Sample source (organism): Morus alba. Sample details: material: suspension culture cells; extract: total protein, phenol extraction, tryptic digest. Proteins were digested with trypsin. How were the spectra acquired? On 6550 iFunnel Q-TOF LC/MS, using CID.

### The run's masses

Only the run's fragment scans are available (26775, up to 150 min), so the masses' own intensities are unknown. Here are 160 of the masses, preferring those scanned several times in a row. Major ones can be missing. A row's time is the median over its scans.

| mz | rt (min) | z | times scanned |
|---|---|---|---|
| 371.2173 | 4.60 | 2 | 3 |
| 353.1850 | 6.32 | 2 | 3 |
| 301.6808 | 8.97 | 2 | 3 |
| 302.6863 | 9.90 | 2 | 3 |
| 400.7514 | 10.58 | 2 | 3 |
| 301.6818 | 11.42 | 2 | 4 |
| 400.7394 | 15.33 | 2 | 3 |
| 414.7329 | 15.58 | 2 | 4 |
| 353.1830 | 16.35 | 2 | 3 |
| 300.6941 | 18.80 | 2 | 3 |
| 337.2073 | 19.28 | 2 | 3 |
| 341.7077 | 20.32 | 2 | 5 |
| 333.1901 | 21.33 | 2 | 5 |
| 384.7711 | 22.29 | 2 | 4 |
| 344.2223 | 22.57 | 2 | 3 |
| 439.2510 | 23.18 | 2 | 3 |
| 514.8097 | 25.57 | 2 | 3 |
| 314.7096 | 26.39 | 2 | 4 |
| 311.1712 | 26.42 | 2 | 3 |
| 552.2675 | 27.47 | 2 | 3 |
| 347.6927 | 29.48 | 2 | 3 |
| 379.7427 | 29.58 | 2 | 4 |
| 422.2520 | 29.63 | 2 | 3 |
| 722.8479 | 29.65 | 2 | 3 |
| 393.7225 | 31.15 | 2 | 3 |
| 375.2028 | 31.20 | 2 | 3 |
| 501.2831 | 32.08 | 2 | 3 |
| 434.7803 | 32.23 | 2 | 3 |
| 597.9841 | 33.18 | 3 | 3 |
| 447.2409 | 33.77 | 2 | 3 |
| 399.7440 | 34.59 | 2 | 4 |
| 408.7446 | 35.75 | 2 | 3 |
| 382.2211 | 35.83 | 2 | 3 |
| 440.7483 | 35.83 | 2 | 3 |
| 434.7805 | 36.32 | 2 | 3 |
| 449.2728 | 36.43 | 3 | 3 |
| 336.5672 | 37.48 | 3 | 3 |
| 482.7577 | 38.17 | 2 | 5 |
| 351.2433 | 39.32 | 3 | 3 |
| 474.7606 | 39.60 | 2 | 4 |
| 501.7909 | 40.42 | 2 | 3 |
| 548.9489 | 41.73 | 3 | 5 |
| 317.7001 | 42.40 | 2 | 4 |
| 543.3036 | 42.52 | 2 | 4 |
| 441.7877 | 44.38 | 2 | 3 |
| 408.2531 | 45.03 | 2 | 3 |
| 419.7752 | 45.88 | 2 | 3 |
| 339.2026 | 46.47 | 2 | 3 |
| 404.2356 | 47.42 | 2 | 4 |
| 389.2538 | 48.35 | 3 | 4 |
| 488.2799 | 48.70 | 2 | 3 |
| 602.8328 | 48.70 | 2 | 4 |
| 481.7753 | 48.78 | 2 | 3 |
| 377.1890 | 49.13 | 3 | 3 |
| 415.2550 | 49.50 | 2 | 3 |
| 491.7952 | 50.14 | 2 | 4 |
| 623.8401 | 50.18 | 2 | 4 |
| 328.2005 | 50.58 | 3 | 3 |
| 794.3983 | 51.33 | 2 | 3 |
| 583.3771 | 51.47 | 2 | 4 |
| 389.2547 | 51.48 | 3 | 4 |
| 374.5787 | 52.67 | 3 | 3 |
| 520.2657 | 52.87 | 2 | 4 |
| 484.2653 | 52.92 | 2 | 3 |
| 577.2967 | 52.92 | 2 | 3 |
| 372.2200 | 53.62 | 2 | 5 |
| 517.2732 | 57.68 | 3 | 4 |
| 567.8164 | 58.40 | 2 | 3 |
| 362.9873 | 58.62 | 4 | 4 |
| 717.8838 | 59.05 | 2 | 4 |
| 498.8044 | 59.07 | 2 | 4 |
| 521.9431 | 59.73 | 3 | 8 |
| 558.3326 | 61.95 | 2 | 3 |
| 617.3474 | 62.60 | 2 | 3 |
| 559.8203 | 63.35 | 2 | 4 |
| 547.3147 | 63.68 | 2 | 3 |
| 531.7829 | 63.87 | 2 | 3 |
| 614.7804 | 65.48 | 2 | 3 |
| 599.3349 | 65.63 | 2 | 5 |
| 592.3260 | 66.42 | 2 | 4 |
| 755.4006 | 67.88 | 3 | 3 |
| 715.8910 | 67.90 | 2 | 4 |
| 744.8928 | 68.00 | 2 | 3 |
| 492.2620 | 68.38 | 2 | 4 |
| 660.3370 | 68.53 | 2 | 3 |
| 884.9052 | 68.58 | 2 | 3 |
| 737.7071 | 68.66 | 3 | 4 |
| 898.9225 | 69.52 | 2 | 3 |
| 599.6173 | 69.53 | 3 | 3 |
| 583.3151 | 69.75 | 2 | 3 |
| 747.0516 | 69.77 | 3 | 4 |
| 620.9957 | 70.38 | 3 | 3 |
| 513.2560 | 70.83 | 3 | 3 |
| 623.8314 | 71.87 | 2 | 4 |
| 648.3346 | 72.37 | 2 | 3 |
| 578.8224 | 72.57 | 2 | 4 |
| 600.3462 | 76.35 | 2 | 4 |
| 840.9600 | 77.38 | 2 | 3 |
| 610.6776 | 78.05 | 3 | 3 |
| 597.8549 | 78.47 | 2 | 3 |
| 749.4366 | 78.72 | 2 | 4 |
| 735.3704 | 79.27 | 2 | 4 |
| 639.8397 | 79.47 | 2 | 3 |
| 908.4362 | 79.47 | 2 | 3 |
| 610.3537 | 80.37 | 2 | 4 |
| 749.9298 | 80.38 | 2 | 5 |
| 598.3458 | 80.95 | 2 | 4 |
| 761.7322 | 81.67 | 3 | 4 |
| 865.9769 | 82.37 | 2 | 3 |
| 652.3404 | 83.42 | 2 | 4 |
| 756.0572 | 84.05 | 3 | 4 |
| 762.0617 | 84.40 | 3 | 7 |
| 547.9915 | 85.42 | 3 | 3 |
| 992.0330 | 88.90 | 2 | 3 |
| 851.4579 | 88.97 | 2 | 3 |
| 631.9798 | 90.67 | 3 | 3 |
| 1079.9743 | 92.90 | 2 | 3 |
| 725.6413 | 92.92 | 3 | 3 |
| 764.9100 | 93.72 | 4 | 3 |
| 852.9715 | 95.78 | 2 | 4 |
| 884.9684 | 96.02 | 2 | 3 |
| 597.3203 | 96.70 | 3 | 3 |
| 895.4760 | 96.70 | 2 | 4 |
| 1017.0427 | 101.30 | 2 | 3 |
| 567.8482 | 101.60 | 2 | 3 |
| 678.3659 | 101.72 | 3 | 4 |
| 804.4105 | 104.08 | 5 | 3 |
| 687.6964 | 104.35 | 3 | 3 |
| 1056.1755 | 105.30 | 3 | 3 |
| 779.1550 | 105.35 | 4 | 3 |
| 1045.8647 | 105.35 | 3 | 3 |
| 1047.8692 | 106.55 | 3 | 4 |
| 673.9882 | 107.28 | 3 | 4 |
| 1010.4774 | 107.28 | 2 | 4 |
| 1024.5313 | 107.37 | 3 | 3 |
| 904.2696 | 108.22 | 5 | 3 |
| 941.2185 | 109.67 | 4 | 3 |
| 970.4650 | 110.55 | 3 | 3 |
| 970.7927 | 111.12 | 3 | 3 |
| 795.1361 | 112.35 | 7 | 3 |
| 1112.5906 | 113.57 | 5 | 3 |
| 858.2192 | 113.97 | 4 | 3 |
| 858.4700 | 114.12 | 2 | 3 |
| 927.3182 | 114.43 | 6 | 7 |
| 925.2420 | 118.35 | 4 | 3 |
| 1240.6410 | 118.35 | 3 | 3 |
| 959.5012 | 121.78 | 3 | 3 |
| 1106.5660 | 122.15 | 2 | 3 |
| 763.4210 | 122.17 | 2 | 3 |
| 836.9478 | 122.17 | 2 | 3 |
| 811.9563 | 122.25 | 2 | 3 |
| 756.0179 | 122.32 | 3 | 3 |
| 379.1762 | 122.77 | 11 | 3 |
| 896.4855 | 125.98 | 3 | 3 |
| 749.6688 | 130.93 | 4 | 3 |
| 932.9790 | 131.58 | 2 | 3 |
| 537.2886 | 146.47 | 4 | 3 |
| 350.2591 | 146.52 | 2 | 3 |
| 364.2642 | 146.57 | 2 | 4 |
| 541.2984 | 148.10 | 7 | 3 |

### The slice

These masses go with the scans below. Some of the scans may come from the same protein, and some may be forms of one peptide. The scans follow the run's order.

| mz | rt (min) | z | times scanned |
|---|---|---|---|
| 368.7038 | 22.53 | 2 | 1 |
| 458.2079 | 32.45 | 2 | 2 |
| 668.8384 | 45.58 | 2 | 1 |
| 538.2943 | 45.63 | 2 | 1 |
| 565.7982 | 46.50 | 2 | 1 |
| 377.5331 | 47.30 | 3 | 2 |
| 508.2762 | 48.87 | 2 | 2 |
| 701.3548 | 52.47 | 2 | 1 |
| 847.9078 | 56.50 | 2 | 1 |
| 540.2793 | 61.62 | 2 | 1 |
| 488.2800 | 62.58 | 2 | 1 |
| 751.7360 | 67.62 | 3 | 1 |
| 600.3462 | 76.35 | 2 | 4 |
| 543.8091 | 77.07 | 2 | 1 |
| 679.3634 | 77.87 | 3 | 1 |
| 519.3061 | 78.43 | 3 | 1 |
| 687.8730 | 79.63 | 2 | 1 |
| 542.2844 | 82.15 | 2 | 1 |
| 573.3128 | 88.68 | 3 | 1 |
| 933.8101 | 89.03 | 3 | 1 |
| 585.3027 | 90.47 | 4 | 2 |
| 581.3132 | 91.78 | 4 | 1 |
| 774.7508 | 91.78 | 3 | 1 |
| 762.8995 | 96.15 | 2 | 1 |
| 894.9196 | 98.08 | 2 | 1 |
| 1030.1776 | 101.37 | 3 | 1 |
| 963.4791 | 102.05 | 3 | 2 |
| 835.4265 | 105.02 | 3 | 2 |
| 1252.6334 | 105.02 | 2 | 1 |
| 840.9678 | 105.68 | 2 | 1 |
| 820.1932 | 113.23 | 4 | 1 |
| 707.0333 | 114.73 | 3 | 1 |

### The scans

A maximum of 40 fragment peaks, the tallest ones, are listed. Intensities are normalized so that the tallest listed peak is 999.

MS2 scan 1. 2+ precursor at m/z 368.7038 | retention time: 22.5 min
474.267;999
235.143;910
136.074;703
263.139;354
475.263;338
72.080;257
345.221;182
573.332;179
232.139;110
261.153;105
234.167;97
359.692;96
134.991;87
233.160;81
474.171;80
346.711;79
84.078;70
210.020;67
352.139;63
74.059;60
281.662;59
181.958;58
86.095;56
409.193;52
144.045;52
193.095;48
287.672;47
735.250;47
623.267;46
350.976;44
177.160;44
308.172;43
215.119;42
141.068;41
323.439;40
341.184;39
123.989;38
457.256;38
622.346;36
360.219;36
Best hit: YVNVGGK [very likely]
Peak labels: V immonium (72.080), Y immonium (136.074), a2 (235.143), y3 (261.153), b2 (263.139), p-H2O^2+ (359.692), y4 (360.219), y5 (474.267), y6 (573.332)

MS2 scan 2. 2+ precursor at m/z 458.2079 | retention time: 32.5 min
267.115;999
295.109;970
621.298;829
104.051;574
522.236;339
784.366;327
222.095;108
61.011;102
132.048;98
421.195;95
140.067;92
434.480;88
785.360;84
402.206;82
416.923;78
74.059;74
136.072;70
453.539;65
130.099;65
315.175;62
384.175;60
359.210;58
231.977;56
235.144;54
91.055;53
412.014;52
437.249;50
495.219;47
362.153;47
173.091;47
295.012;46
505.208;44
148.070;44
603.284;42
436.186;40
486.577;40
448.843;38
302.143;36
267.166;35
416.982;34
Best hit: MYVTMDR [near certain]
Peak labels: T immonium (74.059), M immonium (104.051), Y immonium (136.072), a2 (267.115), b2 (295.109), y5-H2O^2+ (302.143), y6-NH3^2+ (384.175), b4 (495.219), y4-NH3 (505.208), y4 (522.236), y5-H2O (603.284), y5 (621.298), y6 (784.366)

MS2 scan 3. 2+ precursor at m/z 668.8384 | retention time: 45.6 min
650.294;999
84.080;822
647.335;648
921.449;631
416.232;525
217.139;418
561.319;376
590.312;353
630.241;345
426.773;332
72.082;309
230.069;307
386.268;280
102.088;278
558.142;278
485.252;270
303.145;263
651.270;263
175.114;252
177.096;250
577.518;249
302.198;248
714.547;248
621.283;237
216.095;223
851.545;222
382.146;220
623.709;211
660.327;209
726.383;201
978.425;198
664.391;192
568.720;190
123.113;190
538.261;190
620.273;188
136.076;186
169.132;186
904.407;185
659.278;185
Best hit: LMK(carb)SAIGEGMTR [long shot]; or (carb)-LMKSAIGEGMTR [long shot]
Peak labels, assuming the first: a2 (217.139), b3 (416.232), b4-H2O (485.252), y10-NH3^2+ (538.261), y6 (650.294), p-NH3^2+ (660.327), b7-H2O (726.383), y9-NH3 (904.407), y9 (921.449)

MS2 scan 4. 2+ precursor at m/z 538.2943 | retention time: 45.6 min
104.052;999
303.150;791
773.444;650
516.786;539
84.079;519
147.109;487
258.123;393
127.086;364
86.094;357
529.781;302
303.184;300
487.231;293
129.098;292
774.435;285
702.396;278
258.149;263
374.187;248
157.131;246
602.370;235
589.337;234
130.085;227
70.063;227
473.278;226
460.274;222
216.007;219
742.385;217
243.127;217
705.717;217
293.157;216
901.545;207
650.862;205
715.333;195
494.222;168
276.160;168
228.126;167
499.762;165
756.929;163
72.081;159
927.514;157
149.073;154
Best hit: MK(carb)ALEIAEK [toss-up]; or (carb)-MKALEIAEK [long shot]
Peak labels, assuming the first: L/I immonium (86.094), M immonium (104.052), y1-NH3 (130.085), y2-H2O (258.149), y2 (276.160), b2 (303.150), b3 (374.187), y4 (460.274), p-NH3^2+ (529.781), y6 (702.396), y7 (773.444), y8-NH3 (927.514)

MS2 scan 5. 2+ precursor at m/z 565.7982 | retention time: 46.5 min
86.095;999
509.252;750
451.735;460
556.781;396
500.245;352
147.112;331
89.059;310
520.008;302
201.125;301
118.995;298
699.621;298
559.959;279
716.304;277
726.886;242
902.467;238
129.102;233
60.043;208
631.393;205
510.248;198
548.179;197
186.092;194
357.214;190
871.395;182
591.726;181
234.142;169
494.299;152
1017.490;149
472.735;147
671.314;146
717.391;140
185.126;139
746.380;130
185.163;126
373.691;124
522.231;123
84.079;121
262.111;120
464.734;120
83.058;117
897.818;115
Best hit: IDGVDHFLSK [near certain]
Peak labels: S immonium (60.043), K-NH3 immonium (84.079), L/I immonium (86.095), y1-H2O (129.102), y1 (147.112), a2 (201.125), y2 (234.142), y6^2+ (373.691), y8^2+ (451.735), y4 (494.299), b5 (500.245), y9^2+ (509.252), p-H2O^2+ (556.781), y6 (746.380), y8 (902.467), y9 (1017.490)

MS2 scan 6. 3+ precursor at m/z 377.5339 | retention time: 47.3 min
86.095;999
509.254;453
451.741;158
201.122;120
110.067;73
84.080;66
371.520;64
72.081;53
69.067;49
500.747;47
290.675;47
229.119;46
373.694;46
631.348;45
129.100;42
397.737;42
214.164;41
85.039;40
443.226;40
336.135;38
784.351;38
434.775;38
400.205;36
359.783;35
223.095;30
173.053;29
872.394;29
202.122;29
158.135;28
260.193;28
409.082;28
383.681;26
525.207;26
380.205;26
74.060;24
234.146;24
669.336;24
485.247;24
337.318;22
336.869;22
Same neutral mass as scan 5, at another charge. Shared peaks include scan 5's y2, y6^2+, y8^2+ and y9^2+.
Best hit: IDGVDHFLSK [near certain]
Peak labels: V immonium (72.081), y1^2+ (74.060), K-NH3 immonium (84.080), L/I immonium (86.095), a2 (201.122), b2 (229.119), y2 (234.146), y6^2+ (373.694), b7-H2O^2+ (383.681), y8-NH3^2+ (443.226), y8^2+ (451.741), HFLS internal (485.247), y9-NH3^2+ (500.747), y9^2+ (509.254), y5 (631.348), b7 (784.351)

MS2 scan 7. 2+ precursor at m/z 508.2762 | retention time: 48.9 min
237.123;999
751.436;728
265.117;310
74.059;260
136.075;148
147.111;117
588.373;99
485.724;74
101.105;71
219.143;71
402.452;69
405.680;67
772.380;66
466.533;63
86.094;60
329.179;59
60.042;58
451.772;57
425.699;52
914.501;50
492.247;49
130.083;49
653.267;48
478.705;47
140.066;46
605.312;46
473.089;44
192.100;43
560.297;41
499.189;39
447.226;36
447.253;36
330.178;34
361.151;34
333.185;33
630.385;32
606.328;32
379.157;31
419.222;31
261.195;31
Best hit: TYYTNLIK [near certain]
Peak labels: a1 (74.059), L/I immonium (86.094), Y immonium (136.075), y1 (147.111), a2 (237.123), b2 (265.117), TNL internal (329.179), YTNL internal (492.247), y5 (588.373), y6 (751.436), y7 (914.501)

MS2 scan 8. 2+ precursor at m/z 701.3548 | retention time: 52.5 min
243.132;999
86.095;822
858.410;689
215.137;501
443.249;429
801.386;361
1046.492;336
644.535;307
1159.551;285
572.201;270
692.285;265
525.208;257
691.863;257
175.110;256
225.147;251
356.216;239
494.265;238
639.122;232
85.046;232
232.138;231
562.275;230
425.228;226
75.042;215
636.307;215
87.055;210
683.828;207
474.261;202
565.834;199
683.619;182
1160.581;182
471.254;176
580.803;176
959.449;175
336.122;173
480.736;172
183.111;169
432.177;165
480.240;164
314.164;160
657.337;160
Best hit: LELSTGGSYYVGR [near certain]
Peak labels: L/I immonium (86.095), a2 (215.137), y2 (232.138), b2 (243.132), b3 (356.216), b4 (443.249), y9^2+ (480.240), y4 (494.265), y12-NH3^2+ (636.307), y5 (657.337), y7 (801.386), y8 (858.410), y9 (959.449), y10 (1046.492), y11 (1159.551)

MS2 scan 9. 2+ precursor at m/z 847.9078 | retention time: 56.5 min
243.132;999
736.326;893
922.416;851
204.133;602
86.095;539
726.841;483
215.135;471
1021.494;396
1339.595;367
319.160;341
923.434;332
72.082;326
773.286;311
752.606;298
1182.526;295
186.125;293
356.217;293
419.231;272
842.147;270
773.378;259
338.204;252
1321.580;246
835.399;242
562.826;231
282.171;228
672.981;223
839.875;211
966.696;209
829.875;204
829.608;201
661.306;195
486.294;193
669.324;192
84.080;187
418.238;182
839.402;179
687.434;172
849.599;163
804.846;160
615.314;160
Best hit: EILGTC(cam)VSVGC(cam)TVDGK [near certain]
Peak labels: V immonium (72.082), K-NH3 immonium (84.080), L/I immonium (86.095), y2-H2O (186.125), y2 (204.133), a2 (215.135), b2 (243.132), y3 (319.160), b3-H2O (338.204), b3 (356.217), y14^2+ (726.841), y7 (736.326), b7 (773.378), y8 (835.399), p-NH3^2+ (839.402), y9 (922.416), y10 (1021.494), y13-H2O (1321.580), y13 (1339.595)

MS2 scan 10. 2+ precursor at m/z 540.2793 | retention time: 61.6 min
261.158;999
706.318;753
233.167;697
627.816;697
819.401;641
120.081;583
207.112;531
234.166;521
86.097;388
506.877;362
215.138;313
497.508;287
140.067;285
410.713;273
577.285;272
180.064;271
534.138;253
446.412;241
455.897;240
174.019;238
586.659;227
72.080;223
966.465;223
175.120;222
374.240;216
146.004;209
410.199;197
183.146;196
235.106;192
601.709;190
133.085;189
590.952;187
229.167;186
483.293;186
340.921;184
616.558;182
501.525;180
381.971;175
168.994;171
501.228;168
Best hit: LFIEEIC(cam)R [near certain]
Peak labels: L/I immonium (86.097), F immonium (120.081), y1 (175.120), a2 (233.167), b2 (261.158), b3 (374.240), y6^2+ (410.199), y4 (577.285), y5 (706.318), y6 (819.401), y7 (966.465)

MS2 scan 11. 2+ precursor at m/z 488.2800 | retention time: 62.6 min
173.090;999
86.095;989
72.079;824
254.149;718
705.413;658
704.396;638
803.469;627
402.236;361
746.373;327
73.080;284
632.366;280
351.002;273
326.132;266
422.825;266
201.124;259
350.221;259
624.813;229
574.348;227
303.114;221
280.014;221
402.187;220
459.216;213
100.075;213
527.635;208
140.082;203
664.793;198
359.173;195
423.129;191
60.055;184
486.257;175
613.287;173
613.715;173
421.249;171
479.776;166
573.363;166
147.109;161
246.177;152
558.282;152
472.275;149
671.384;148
Best hit: ATVMDLVVK [near certain]
Peak labels: V immonium (72.079), L/I immonium (86.095), b2 (173.090), y2 (246.177), b3-H2O (254.149), y7^2+ (402.236), p-NH3^2+ (479.776), y5 (573.363), b6-H2O (613.287), y6 (704.396), y7 (803.469)

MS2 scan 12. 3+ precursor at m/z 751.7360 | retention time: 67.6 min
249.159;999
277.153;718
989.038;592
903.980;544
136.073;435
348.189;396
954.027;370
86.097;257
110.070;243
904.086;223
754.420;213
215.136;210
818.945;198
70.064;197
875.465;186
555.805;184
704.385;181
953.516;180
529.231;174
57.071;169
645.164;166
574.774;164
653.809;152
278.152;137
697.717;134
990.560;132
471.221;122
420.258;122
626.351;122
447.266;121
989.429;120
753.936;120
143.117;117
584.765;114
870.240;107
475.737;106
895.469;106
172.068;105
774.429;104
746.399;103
Best hit: YIAVGNEVSPIHQASLAQSLR [very likely]
Peak labels: P immonium (70.064), L/I immonium (86.097), H immonium (110.070), Y immonium (136.073), a2 (249.159), b2 (277.153), b3 (348.189), b4 (447.266), y10^2+ (555.805), y13^2+ (704.385), y14^2+ (753.936), y16^2+ (875.465), y17-NH3^2+ (895.469), y17^2+ (903.980), y18^2+ (953.516), y19^2+ (989.038)

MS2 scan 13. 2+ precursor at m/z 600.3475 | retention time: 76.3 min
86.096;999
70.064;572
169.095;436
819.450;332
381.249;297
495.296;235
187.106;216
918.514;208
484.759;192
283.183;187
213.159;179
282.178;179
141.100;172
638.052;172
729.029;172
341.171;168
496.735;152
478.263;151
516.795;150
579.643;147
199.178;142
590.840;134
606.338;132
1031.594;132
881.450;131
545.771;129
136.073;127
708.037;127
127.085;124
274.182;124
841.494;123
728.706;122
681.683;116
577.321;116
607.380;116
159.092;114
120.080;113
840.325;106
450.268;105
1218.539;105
Best hit: PALVNVFNAVR [near certain]
Peak labels: P immonium (70.064), L/I immonium (86.096), F immonium (120.080), a2 (141.100), b2 (169.095), LV internal (213.159), y2 (274.182), b3 (282.178), b4 (381.249), b5-NH3 (478.263), b5 (495.296), y5 (606.338), y7 (819.450), y8 (918.514), y9 (1031.594)

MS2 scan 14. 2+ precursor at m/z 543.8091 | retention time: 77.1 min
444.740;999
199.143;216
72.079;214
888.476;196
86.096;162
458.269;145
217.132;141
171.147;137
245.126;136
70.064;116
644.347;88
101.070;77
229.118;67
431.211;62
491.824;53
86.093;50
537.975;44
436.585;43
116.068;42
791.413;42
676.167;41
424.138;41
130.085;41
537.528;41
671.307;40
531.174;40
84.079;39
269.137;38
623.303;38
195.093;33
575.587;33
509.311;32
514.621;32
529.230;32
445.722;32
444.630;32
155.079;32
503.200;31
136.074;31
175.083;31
Best hit: VVPFWPSVR [near certain]
Peak labels: P immonium (70.064), V immonium (72.079), a2 (171.147), b2 (199.143), PF-CO internal (217.132), PF internal (245.126), y7^2+ (444.740), y4 (458.269), y5 (644.347), y6 (791.413)

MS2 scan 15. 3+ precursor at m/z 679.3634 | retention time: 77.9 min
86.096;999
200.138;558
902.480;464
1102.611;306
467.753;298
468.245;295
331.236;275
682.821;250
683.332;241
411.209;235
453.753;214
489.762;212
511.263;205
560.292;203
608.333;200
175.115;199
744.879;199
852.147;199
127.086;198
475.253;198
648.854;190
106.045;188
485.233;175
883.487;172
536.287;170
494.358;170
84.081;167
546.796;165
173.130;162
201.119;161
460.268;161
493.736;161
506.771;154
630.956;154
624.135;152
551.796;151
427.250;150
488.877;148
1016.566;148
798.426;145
Best hit: (carb)-NIKHNGNISLDDVIEIAK [toss-up]; or NIK(carb)HNGNISLDDVIEIAK [long shot]
Peak labels, assuming the first: K-NH3 immonium (84.081), L/I immonium (86.096), y2-H2O (200.138), y3 (331.236), b7^2+ (411.209), y4 (460.268), b8^2+ (467.753), b9^2+ (511.263), b4 (536.287), y10^2+ (551.796), b12^2+ (682.821), y16^2+ (883.487), y8 (902.480), y10 (1102.611)

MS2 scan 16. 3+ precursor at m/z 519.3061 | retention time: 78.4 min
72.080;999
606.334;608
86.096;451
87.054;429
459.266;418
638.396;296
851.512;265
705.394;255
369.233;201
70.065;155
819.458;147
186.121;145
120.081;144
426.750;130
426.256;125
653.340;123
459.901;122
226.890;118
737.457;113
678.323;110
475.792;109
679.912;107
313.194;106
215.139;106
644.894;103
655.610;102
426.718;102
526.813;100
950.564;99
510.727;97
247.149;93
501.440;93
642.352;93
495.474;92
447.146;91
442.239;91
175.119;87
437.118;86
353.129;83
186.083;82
Relative to scan 13, this peptide measures about 356.22 Da heavier. Recurring here: scan 13's y5 and y7. Moved by the same mass: that scan's b3 to 638.396 (b6 here), b4 to 737.457 (b7 here), b5 to 851.512 (b8 here).
Best hit: SLRPALVNVFNAVR [very likely]
Peak labels: P immonium (70.065), V immonium (72.080), L/I immonium (86.096), N immonium (87.054), F immonium (120.081), y1 (175.119), b7^2+ (369.233), b8^2+ (426.256), y4-NH3 (442.239), y4 (459.266), b9^2+ (475.792), y5 (606.334), b6 (638.396), y6 (705.394), b7 (737.457), y7 (819.458), b8 (851.512), b9 (950.564)

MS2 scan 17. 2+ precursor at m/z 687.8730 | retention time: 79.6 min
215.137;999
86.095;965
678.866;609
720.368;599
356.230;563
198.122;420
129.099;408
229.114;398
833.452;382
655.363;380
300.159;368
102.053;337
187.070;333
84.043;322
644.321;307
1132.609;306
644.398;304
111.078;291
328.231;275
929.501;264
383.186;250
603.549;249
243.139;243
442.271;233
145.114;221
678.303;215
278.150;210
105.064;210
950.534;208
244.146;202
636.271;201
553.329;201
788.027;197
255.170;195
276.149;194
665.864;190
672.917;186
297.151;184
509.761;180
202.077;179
Best hit: EIGELIAK(carb)AMEK [long shot]
Peak labels: L/I immonium (86.095), a2 (215.137), IAK(carb) internal (356.230), b6 (655.363), p-H2O^2+ (678.866), y6 (720.368), y7 (833.452), y8-NH3 (929.501), b9-H2O (950.534), y10 (1132.609)

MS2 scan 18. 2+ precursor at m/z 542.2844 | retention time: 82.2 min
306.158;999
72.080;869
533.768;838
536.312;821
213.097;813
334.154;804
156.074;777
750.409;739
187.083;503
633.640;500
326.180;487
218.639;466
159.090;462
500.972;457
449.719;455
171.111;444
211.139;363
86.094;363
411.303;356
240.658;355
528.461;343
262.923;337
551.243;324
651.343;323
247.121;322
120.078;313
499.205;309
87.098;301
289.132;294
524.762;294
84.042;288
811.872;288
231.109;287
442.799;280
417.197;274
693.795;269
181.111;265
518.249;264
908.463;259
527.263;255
Best hit: WFVDPIIGH [near certain]
Peak labels: V immonium (72.080), L/I immonium (86.094), F immonium (120.078), y1 (156.074), W immonium (159.090), IG internal (171.111), y2 (213.097), a2 (306.158), y3 (326.180), b2 (334.154), p-NH3^2+ (533.768), y5 (536.312), y6 (651.343), y7 (750.409)

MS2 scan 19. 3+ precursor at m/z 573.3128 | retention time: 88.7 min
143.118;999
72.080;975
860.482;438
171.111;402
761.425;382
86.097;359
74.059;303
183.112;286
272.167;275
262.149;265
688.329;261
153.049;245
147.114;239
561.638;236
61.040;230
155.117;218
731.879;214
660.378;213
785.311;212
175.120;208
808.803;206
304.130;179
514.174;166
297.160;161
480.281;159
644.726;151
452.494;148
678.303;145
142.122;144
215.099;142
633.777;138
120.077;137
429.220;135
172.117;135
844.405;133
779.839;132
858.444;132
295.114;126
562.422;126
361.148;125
Best hit: GITMAVDAVVTNLK(carb)SR [very likely]
Peak labels: V immonium (72.080), T immonium (74.059), L/I immonium (86.097), a2 (143.118), b2 (171.111), b2 iso1 (172.117), y1 (175.120), y2 (262.149), TMA internal (304.130), y8^2+ (480.281), y5 (660.378), b7 (688.329), y6 (761.425), b9 (858.444), y7 (860.482)

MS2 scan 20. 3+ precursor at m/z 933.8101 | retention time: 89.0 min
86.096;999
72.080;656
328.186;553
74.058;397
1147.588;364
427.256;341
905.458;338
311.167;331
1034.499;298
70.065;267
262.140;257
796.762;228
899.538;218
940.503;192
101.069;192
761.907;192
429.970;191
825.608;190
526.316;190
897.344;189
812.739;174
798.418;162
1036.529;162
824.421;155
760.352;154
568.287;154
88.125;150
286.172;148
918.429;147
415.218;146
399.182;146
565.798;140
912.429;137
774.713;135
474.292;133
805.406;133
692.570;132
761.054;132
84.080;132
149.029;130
Best hit: IDVVVSNAAANPSVDSILETQDSVLDK [very likely]
Peak labels: P immonium (70.065), V immonium (72.080), K-NH3 immonium (84.080), L/I immonium (86.096), Q immonium (101.069), y2 (262.140), b3 (328.186), VDSI internal (415.218), b4 (427.256), y4 (474.292), b5 (526.316), y8 (905.458), b10 (940.503), y9 (1034.499), b11-H2O (1036.529), y10 (1147.588)

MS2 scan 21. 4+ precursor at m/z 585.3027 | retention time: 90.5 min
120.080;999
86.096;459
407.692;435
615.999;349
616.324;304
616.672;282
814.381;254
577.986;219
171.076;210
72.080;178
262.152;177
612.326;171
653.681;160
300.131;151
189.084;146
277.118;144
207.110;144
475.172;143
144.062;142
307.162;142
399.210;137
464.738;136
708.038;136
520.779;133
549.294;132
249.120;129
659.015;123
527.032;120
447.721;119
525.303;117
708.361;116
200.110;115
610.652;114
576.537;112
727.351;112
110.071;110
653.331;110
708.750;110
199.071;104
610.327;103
Best hit: ESFQN(deam)GTLHLIGLLSDGGVHSR [likely]; or ESFQNGTLHLIGLLSDGGVHSR with an M+1 precursor [long shot]
Peak labels, assuming the first: V immonium (72.080), L/I immonium (86.096), H immonium (110.071), F immonium (120.080), a2 (189.084), b2-H2O (199.071), y3^2+ (200.110), y2 (262.152), y3 (399.210), y8^2+ (407.692), y10^2+ (520.779), y15^3+ (525.303), y11^2+ (549.294), y17^3+ (577.986), y6 (612.326), y18^3+ (616.324), y19^3+ (659.015), y20^3+ (708.038), y7 (727.351), y8 (814.381)

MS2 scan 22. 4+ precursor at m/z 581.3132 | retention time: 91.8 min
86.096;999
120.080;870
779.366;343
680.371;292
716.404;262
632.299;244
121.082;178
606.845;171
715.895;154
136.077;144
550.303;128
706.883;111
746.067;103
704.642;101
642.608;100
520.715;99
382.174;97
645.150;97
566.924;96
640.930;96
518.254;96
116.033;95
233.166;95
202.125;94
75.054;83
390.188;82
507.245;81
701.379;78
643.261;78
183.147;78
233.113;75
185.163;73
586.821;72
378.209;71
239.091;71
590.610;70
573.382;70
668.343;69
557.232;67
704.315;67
Best hit: RPNKPIETYLFALFNENQK [very likely]
Peak labels: L/I immonium (86.096), F immonium (120.080), F immonium iso1 (121.082), Y immonium (136.077), y6^2+ (390.188), IETY internal (507.245), y4 (518.254), b9^2+ (550.303), b10^2+ (606.845), y5 (632.299), b11^2+ (680.371), b12-H2O^2+ (706.883), b12^2+ (715.895), y6 (779.366)

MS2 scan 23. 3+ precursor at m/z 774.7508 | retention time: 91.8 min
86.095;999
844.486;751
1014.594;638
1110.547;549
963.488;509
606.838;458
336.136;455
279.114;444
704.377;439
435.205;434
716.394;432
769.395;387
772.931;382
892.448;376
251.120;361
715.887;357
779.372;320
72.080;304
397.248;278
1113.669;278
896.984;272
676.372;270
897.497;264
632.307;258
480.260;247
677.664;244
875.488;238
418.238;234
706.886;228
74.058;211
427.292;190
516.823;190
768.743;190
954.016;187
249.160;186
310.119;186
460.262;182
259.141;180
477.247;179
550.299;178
Same neutral mass as scan 22, in a different charge state and at about the same time. The peaks in common include that scan's b9^2+, b10^2+, b12^2+, y5 and y6.
Best hit: RPNKPIETYLFALFNENQK [very likely]
Peak labels: T immonium (74.058), L/I immonium (86.095), y4-NH3^2+ (251.120), b7^2+ (418.238), b8-NH3^2+ (460.262), b9^2+ (550.299), b10^2+ (606.838), y5 (632.307), b12-H2O^2+ (706.886), b12^2+ (715.887), b12^2+ iso1 (716.394), p-H2O^3+ (768.743), y6 (779.372), y7 (892.448), y8 (963.488), y9 (1110.547)

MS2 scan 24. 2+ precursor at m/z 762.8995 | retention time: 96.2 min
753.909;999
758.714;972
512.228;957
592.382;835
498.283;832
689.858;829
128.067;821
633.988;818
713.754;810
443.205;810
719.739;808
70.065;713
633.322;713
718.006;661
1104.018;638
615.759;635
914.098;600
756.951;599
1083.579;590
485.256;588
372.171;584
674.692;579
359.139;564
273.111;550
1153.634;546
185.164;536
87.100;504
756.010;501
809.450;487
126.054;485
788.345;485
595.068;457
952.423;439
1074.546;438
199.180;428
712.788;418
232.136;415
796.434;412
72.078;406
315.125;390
Best hit: (ac)-TEVASSVVHEVLGR [very likely]
Peak labels: V immonium (72.078), y2 (232.136), b2 (273.111), b3 (372.171), b4 (443.205), y9^2+ (498.283), b5-H2O (512.228), p-H2O^2+ (753.909), y7 (809.450), y11 (1153.634)

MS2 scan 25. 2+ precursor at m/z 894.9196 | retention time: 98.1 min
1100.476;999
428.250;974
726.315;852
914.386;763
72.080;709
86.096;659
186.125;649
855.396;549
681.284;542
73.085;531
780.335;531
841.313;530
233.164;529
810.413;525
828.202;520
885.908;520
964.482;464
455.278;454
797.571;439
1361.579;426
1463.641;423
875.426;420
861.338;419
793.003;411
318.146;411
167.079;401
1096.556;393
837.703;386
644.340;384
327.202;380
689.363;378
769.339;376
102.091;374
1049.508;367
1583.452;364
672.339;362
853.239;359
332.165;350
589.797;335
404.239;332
Best hit: NVLTNFWGMDFTTDK [very likely]
Peak labels: V immonium (72.080), L/I immonium (86.096), a2 (186.125), b3 (327.202), b4 (428.250), b6-NH3 (672.339), y11^2+ (681.284), b6 (689.363), b7 (875.426), p-H2O^2+ (885.908), y8 (914.386), y9 (1100.476), y11 (1361.579)

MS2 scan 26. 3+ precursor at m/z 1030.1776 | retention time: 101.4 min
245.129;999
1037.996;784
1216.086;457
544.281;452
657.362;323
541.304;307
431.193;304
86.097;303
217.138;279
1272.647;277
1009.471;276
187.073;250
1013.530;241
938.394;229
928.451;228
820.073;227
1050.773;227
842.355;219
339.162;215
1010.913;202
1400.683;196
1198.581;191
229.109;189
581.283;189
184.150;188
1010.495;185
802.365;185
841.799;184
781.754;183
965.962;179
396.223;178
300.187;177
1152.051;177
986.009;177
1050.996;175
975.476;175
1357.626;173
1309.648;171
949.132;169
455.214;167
Best hit: MILDAIEQVGGIYVVT(fo)ADHGNAEDM(ox)VKR [long shot]
Peak labels: L/I immonium (86.097), a2 (217.138), b2 (245.129), b5 (544.281), b6 (657.362), b9 (1013.530), y21^2+ (1152.051), y25-NH3^2+ (1357.626)

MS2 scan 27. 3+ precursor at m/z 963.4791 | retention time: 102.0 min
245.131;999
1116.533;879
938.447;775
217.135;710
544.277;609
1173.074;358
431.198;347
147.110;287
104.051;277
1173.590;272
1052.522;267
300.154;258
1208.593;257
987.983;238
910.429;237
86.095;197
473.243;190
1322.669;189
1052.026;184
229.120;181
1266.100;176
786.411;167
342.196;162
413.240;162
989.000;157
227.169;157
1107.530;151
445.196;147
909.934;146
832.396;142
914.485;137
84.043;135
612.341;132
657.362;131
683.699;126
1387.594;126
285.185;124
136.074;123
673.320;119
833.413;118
Best hit: MILDAIEQVGGIYVVTADHGNAEDMVK [very likely]
Peak labels: L/I immonium (86.095), M immonium (104.051), Y immonium (136.074), y1 (147.110), a2 (217.135), LD internal (229.120), b2 (245.131), LDA internal (300.154), ILDA internal (413.240), b4 (473.243), b5 (544.277), b6 (657.362), b7 (786.411), y17^2+ (909.934), y17^2+ iso1 (910.429), y18^2+ (938.447), y19^2+ (987.983), y20^2+ (1052.026), y20^2+ iso1 (1052.522), y21-H2O^2+ (1107.530), y21^2+ (1116.533), y22^2+ (1173.074), y23^2+ (1208.593), y24^2+ (1266.100), y25^2+ (1322.669)

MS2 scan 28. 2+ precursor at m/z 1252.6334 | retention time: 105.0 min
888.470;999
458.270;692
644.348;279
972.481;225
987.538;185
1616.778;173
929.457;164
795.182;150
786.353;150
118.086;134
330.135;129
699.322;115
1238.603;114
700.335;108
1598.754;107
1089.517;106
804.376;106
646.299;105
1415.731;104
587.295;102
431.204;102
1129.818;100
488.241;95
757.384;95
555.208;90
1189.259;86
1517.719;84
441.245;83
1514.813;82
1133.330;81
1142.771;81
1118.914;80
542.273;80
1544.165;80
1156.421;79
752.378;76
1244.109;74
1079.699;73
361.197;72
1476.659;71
Relative to scan 14, this peptide measures about 1417.65 Da heavier. Shared peaks include scan 14's y4 and y5. Shifted by that mass: that scan's b2 to 1616.778 (b16 here).
Best hit: LTDASSAASWVQSNVVPFWPSVR [very likely]
Peak labels: PFW internal (431.204), y4-NH3 (441.245), y4 (458.270), b5 (488.241), y5 (644.348), b7 (646.299), b8-H2O (699.322), b9-H2O (786.353), b9 (804.376), y7 (888.470), y8 (987.538), b11 (1089.517), p-NH3^2+ (1244.109), y12 (1415.731), y13 (1514.813), b15 (1517.719), b16-H2O (1598.754), b16 (1616.778)

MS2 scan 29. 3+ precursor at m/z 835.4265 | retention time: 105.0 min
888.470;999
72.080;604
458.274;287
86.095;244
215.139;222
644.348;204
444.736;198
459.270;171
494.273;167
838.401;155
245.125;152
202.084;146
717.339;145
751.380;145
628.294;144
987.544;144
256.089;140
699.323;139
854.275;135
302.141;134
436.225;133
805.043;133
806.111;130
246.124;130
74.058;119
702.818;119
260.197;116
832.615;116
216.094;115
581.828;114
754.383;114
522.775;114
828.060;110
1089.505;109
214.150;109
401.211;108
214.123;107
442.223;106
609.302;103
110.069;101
The same neutral mass as scan 28, in a different charge state and at about the same time. The peaks in common include scan 28's b11, y4, y5, y7 and y8.
Best hit: LTDASSAASWVQSNVVPFWPSVR [very likely]
Peak labels: V immonium (72.080), T immonium (74.058), L/I immonium (86.095), SN internal (202.084), b2 (215.139), b4 (401.211), y7-NH3^2+ (436.225), y7^2+ (444.736), y4 (458.274), y8^2+ (494.273), b7-H2O (628.294), y5 (644.348), b8-H2O (699.323), b8 (717.339), y7 (888.470), y8 (987.544), b11 (1089.505)

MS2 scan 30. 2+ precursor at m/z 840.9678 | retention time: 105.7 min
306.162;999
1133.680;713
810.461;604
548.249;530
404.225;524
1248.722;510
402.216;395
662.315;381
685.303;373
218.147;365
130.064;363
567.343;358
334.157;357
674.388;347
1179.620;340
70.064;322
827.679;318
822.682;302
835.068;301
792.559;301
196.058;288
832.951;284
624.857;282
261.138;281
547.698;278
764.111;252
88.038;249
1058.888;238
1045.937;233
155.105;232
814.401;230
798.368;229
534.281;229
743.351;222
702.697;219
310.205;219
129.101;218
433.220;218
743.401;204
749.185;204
Relative to scan 18, the neutral mass is about 597.37 Da heavier. Shared peaks include scan 18's b2. Moved by the same mass: that scan's y2 to 810.461 (y7 here), y5 to 1133.680 (y10 here), y6 to 1248.722 (y11 here).
Best hit: WFVDPIIGHLVWAK [very likely]
Peak labels: P immonium (70.064), D immonium (88.038), y1-H2O (129.101), y2 (218.147), a2 (306.162), b2 (334.157), y3 (404.225), b3 (433.220), b4 (548.249), y10^2+ (567.343), y11^2+ (624.857), y12^2+ (674.388), y7 (810.461), y10 (1133.680), y11 (1248.722)

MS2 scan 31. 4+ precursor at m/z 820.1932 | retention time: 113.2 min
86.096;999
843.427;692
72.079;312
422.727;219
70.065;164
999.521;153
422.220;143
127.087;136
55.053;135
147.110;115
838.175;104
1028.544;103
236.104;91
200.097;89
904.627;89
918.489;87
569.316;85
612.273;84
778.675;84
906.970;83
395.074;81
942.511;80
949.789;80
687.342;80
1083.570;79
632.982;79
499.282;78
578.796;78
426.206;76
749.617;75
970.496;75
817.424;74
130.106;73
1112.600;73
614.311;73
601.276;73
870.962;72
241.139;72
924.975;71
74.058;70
Best hit: IYDASHAVLNALK(carb)GSNIELILGVPNSELQR [long shot]; or (carb)-IYDASHAVLNALKGSNIELILGVPNSELQR [long shot]
Peak labels, assuming the first: P immonium (70.065), V immonium (72.079), L/I immonium (86.096), y7^2+ (422.220), y7 (843.427), y8 (942.511), b9 (970.496), y9 (999.521), b20^2+ (1083.570), y10 (1112.600)

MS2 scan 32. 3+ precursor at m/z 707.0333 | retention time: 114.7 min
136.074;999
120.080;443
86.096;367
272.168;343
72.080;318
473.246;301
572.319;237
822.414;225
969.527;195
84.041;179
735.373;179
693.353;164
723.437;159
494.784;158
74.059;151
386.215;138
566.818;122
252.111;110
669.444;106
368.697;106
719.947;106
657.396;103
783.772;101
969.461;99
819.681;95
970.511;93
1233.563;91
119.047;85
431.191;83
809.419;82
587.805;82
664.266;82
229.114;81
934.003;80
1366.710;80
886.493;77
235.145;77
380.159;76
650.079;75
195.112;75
Best hit: TPILANIYTYFSYVSNPR [near certain]
Peak labels: V immonium (72.080), a1 (74.059), L/I immonium (86.096), F immonium (120.080), Y immonium (136.074), y2 (272.168), y3 (386.215), y4 (473.246), y5 (572.319), b7 (723.437), y6 (735.373), y7 (822.414), b8 (886.493), y8 (969.461), b9-H2O (969.527), b9-NH3 (970.511), b12-H2O (1366.710)

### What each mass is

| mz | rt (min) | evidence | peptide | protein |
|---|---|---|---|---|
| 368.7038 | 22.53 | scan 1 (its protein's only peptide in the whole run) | YVNVGGK | Ras-related protein RABC1 (W9QLZ7) (rests on one peptide) |
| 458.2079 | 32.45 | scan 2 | MYVTMDR | 2,3-bisphosphoglycerate-independent phosphoglycerate mutase (W9SCE4) |
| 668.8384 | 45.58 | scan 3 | LMK(carb)SAIGEGMTR (only a guess) | V-type proton ATPase subunit (W9QL95), if the peptide is right |
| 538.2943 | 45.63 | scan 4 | MK(carb)ALEIAEK (site uncertain) | 2,3-bisphosphoglycerate-independent phosphoglycerate mutase (W9SCE4) |
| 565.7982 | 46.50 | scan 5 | IDGVDHFLSK | Epidermis-specific secreted glycoprotein EP1 (W9S9U6) |
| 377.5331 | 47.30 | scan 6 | IDGVDHFLSK | Epidermis-specific secreted glycoprotein EP1 (W9S9U6) |
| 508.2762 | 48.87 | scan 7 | TYYTNLIK | glucan endo-1,3-beta-D-glucosidase (V5XWU1) |
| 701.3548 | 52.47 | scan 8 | LELSTGGSYYVGR | Epidermis-specific secreted glycoprotein EP1 (W9S9U6) |
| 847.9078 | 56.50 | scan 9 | EILGTC(cam)VSVGC(cam)TVDGK | 60S ribosomal protein L12 (W9R6G5) |
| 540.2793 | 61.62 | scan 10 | LFIEEIC(cam)R | UDP-glucose 4-epimerase (W9RMQ8) |
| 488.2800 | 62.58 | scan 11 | ATVMDLVVK | Branched-chain-amino-acid aminotransferase-like protein 2 (W9S953) |
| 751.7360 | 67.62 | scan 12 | YIAVGNEVSPIHQASLAQSLR | glucan endo-1,3-beta-D-glucosidase (V5XWU1) |
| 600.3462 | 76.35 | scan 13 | PALVNVFNAVR | glucan endo-1,3-beta-D-glucosidase (V5XWU1) |
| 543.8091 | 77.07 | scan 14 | VVPFWPSVR | glucan endo-1,3-beta-D-glucosidase (V5XWU1) |
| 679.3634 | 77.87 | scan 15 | (carb)-NIKHNGNISLDDVIEIAK (only a guess) | 60S ribosomal protein L12 (W9R6G5), if the peptide is right |
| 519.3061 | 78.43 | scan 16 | SLRPALVNVFNAVR | glucan endo-1,3-beta-D-glucosidase (V5XWU1) |
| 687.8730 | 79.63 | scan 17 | EIGELIAK(carb)AMEK (only a guess) | Chaperonin CPN60-2 (W9SB24), if the peptide is right |
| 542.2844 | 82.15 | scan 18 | WFVDPIIGH | glucan endo-1,3-beta-D-glucosidase (V5XWU1) |
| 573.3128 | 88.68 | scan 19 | GITMAVDAVVTNLK(carb)SR | Chaperonin CPN60-2 (W9SB24) |
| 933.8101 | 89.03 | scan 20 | IDVVVSNAAANPSVDSILETQDSVLDK | Dehydrogenase/reductase SDR family member 4 (W9QX41) |
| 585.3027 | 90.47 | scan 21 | ESFQN(deam)GTLHLIGLLSDGGVHSR (uncertain) | 2,3-bisphosphoglycerate-independent phosphoglycerate mutase (W9SCE4) |
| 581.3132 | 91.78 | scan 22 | RPNKPIETYLFALFNENQK | glucan endo-1,3-beta-D-glucosidase (V5XWU1) |
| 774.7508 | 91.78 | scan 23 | RPNKPIETYLFALFNENQK | glucan endo-1,3-beta-D-glucosidase (V5XWU1) |
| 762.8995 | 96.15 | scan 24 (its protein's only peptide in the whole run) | (ac)-TEVASSVVHEVLGR | ABC transporter F family member 3 (W9S4G6) (rests on one peptide) |
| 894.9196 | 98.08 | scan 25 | NVLTNFWGMDFTTDK | Small ribosomal subunit protein eS1 (W9QKG7) |
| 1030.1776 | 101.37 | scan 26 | MILDAIEQVGGIYVVT(fo)ADHGNAEDM(ox)VKR (only a guess) | 2,3-bisphosphoglycerate-independent phosphoglycerate mutase (W9SCE4), if the peptide is right |
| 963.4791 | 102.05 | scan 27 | MILDAIEQVGGIYVVTADHGNAEDMVK | 2,3-bisphosphoglycerate-independent phosphoglycerate mutase (W9SCE4) |
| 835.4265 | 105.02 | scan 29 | LTDASSAASWVQSNVVPFWPSVR | glucan endo-1,3-beta-D-glucosidase (V5XWU1) |
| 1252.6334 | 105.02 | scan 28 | LTDASSAASWVQSNVVPFWPSVR | glucan endo-1,3-beta-D-glucosidase (V5XWU1) |
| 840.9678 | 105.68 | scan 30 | WFVDPIIGHLVWAK | glucan endo-1,3-beta-D-glucosidase (V5XWU1) |
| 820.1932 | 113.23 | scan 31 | IYDASHAVLNALK(carb)GSNIELILGVPNSELQR (only a guess) | glucan endo-1,3-beta-D-glucosidase (V5XWU1), if the peptide is right |
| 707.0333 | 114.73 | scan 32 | TPILANIYTYFSYVSNPR | glucan endo-1,3-beta-D-glucosidase (V5XWU1) |

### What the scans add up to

- Scans 2, 4, 21 and 27: 4 peptides of 2,3-bisphosphoglycerate-independent phosphoglycerate mutase (L484_022764, W9SCE4, Morus notabilis). These scans cover residues 121-142, 207-213, 401-409 and 454-480 of its 559 residues. Scan 26 may belong here too.
- Scans 5, 6 and 8: 2 peptides of Epidermis-specific secreted glycoprotein EP1 (L484_018658, W9S9U6, Morus notabilis). These scans cover residues 251-263 and 363-372 of its 431 residues.
- Scans 7, 12, 13, 14, 16, 18, 22, 23, 28, 29, 30 and 32: 10 peptides of glucan endo-1,3-beta-D-glucosidase (V5XWU1, Morus alba). These scans cover residues 88-110, 113-144, 180-211, 281-288 and 297-315 of its 342 residues. Scan 31 may belong here too.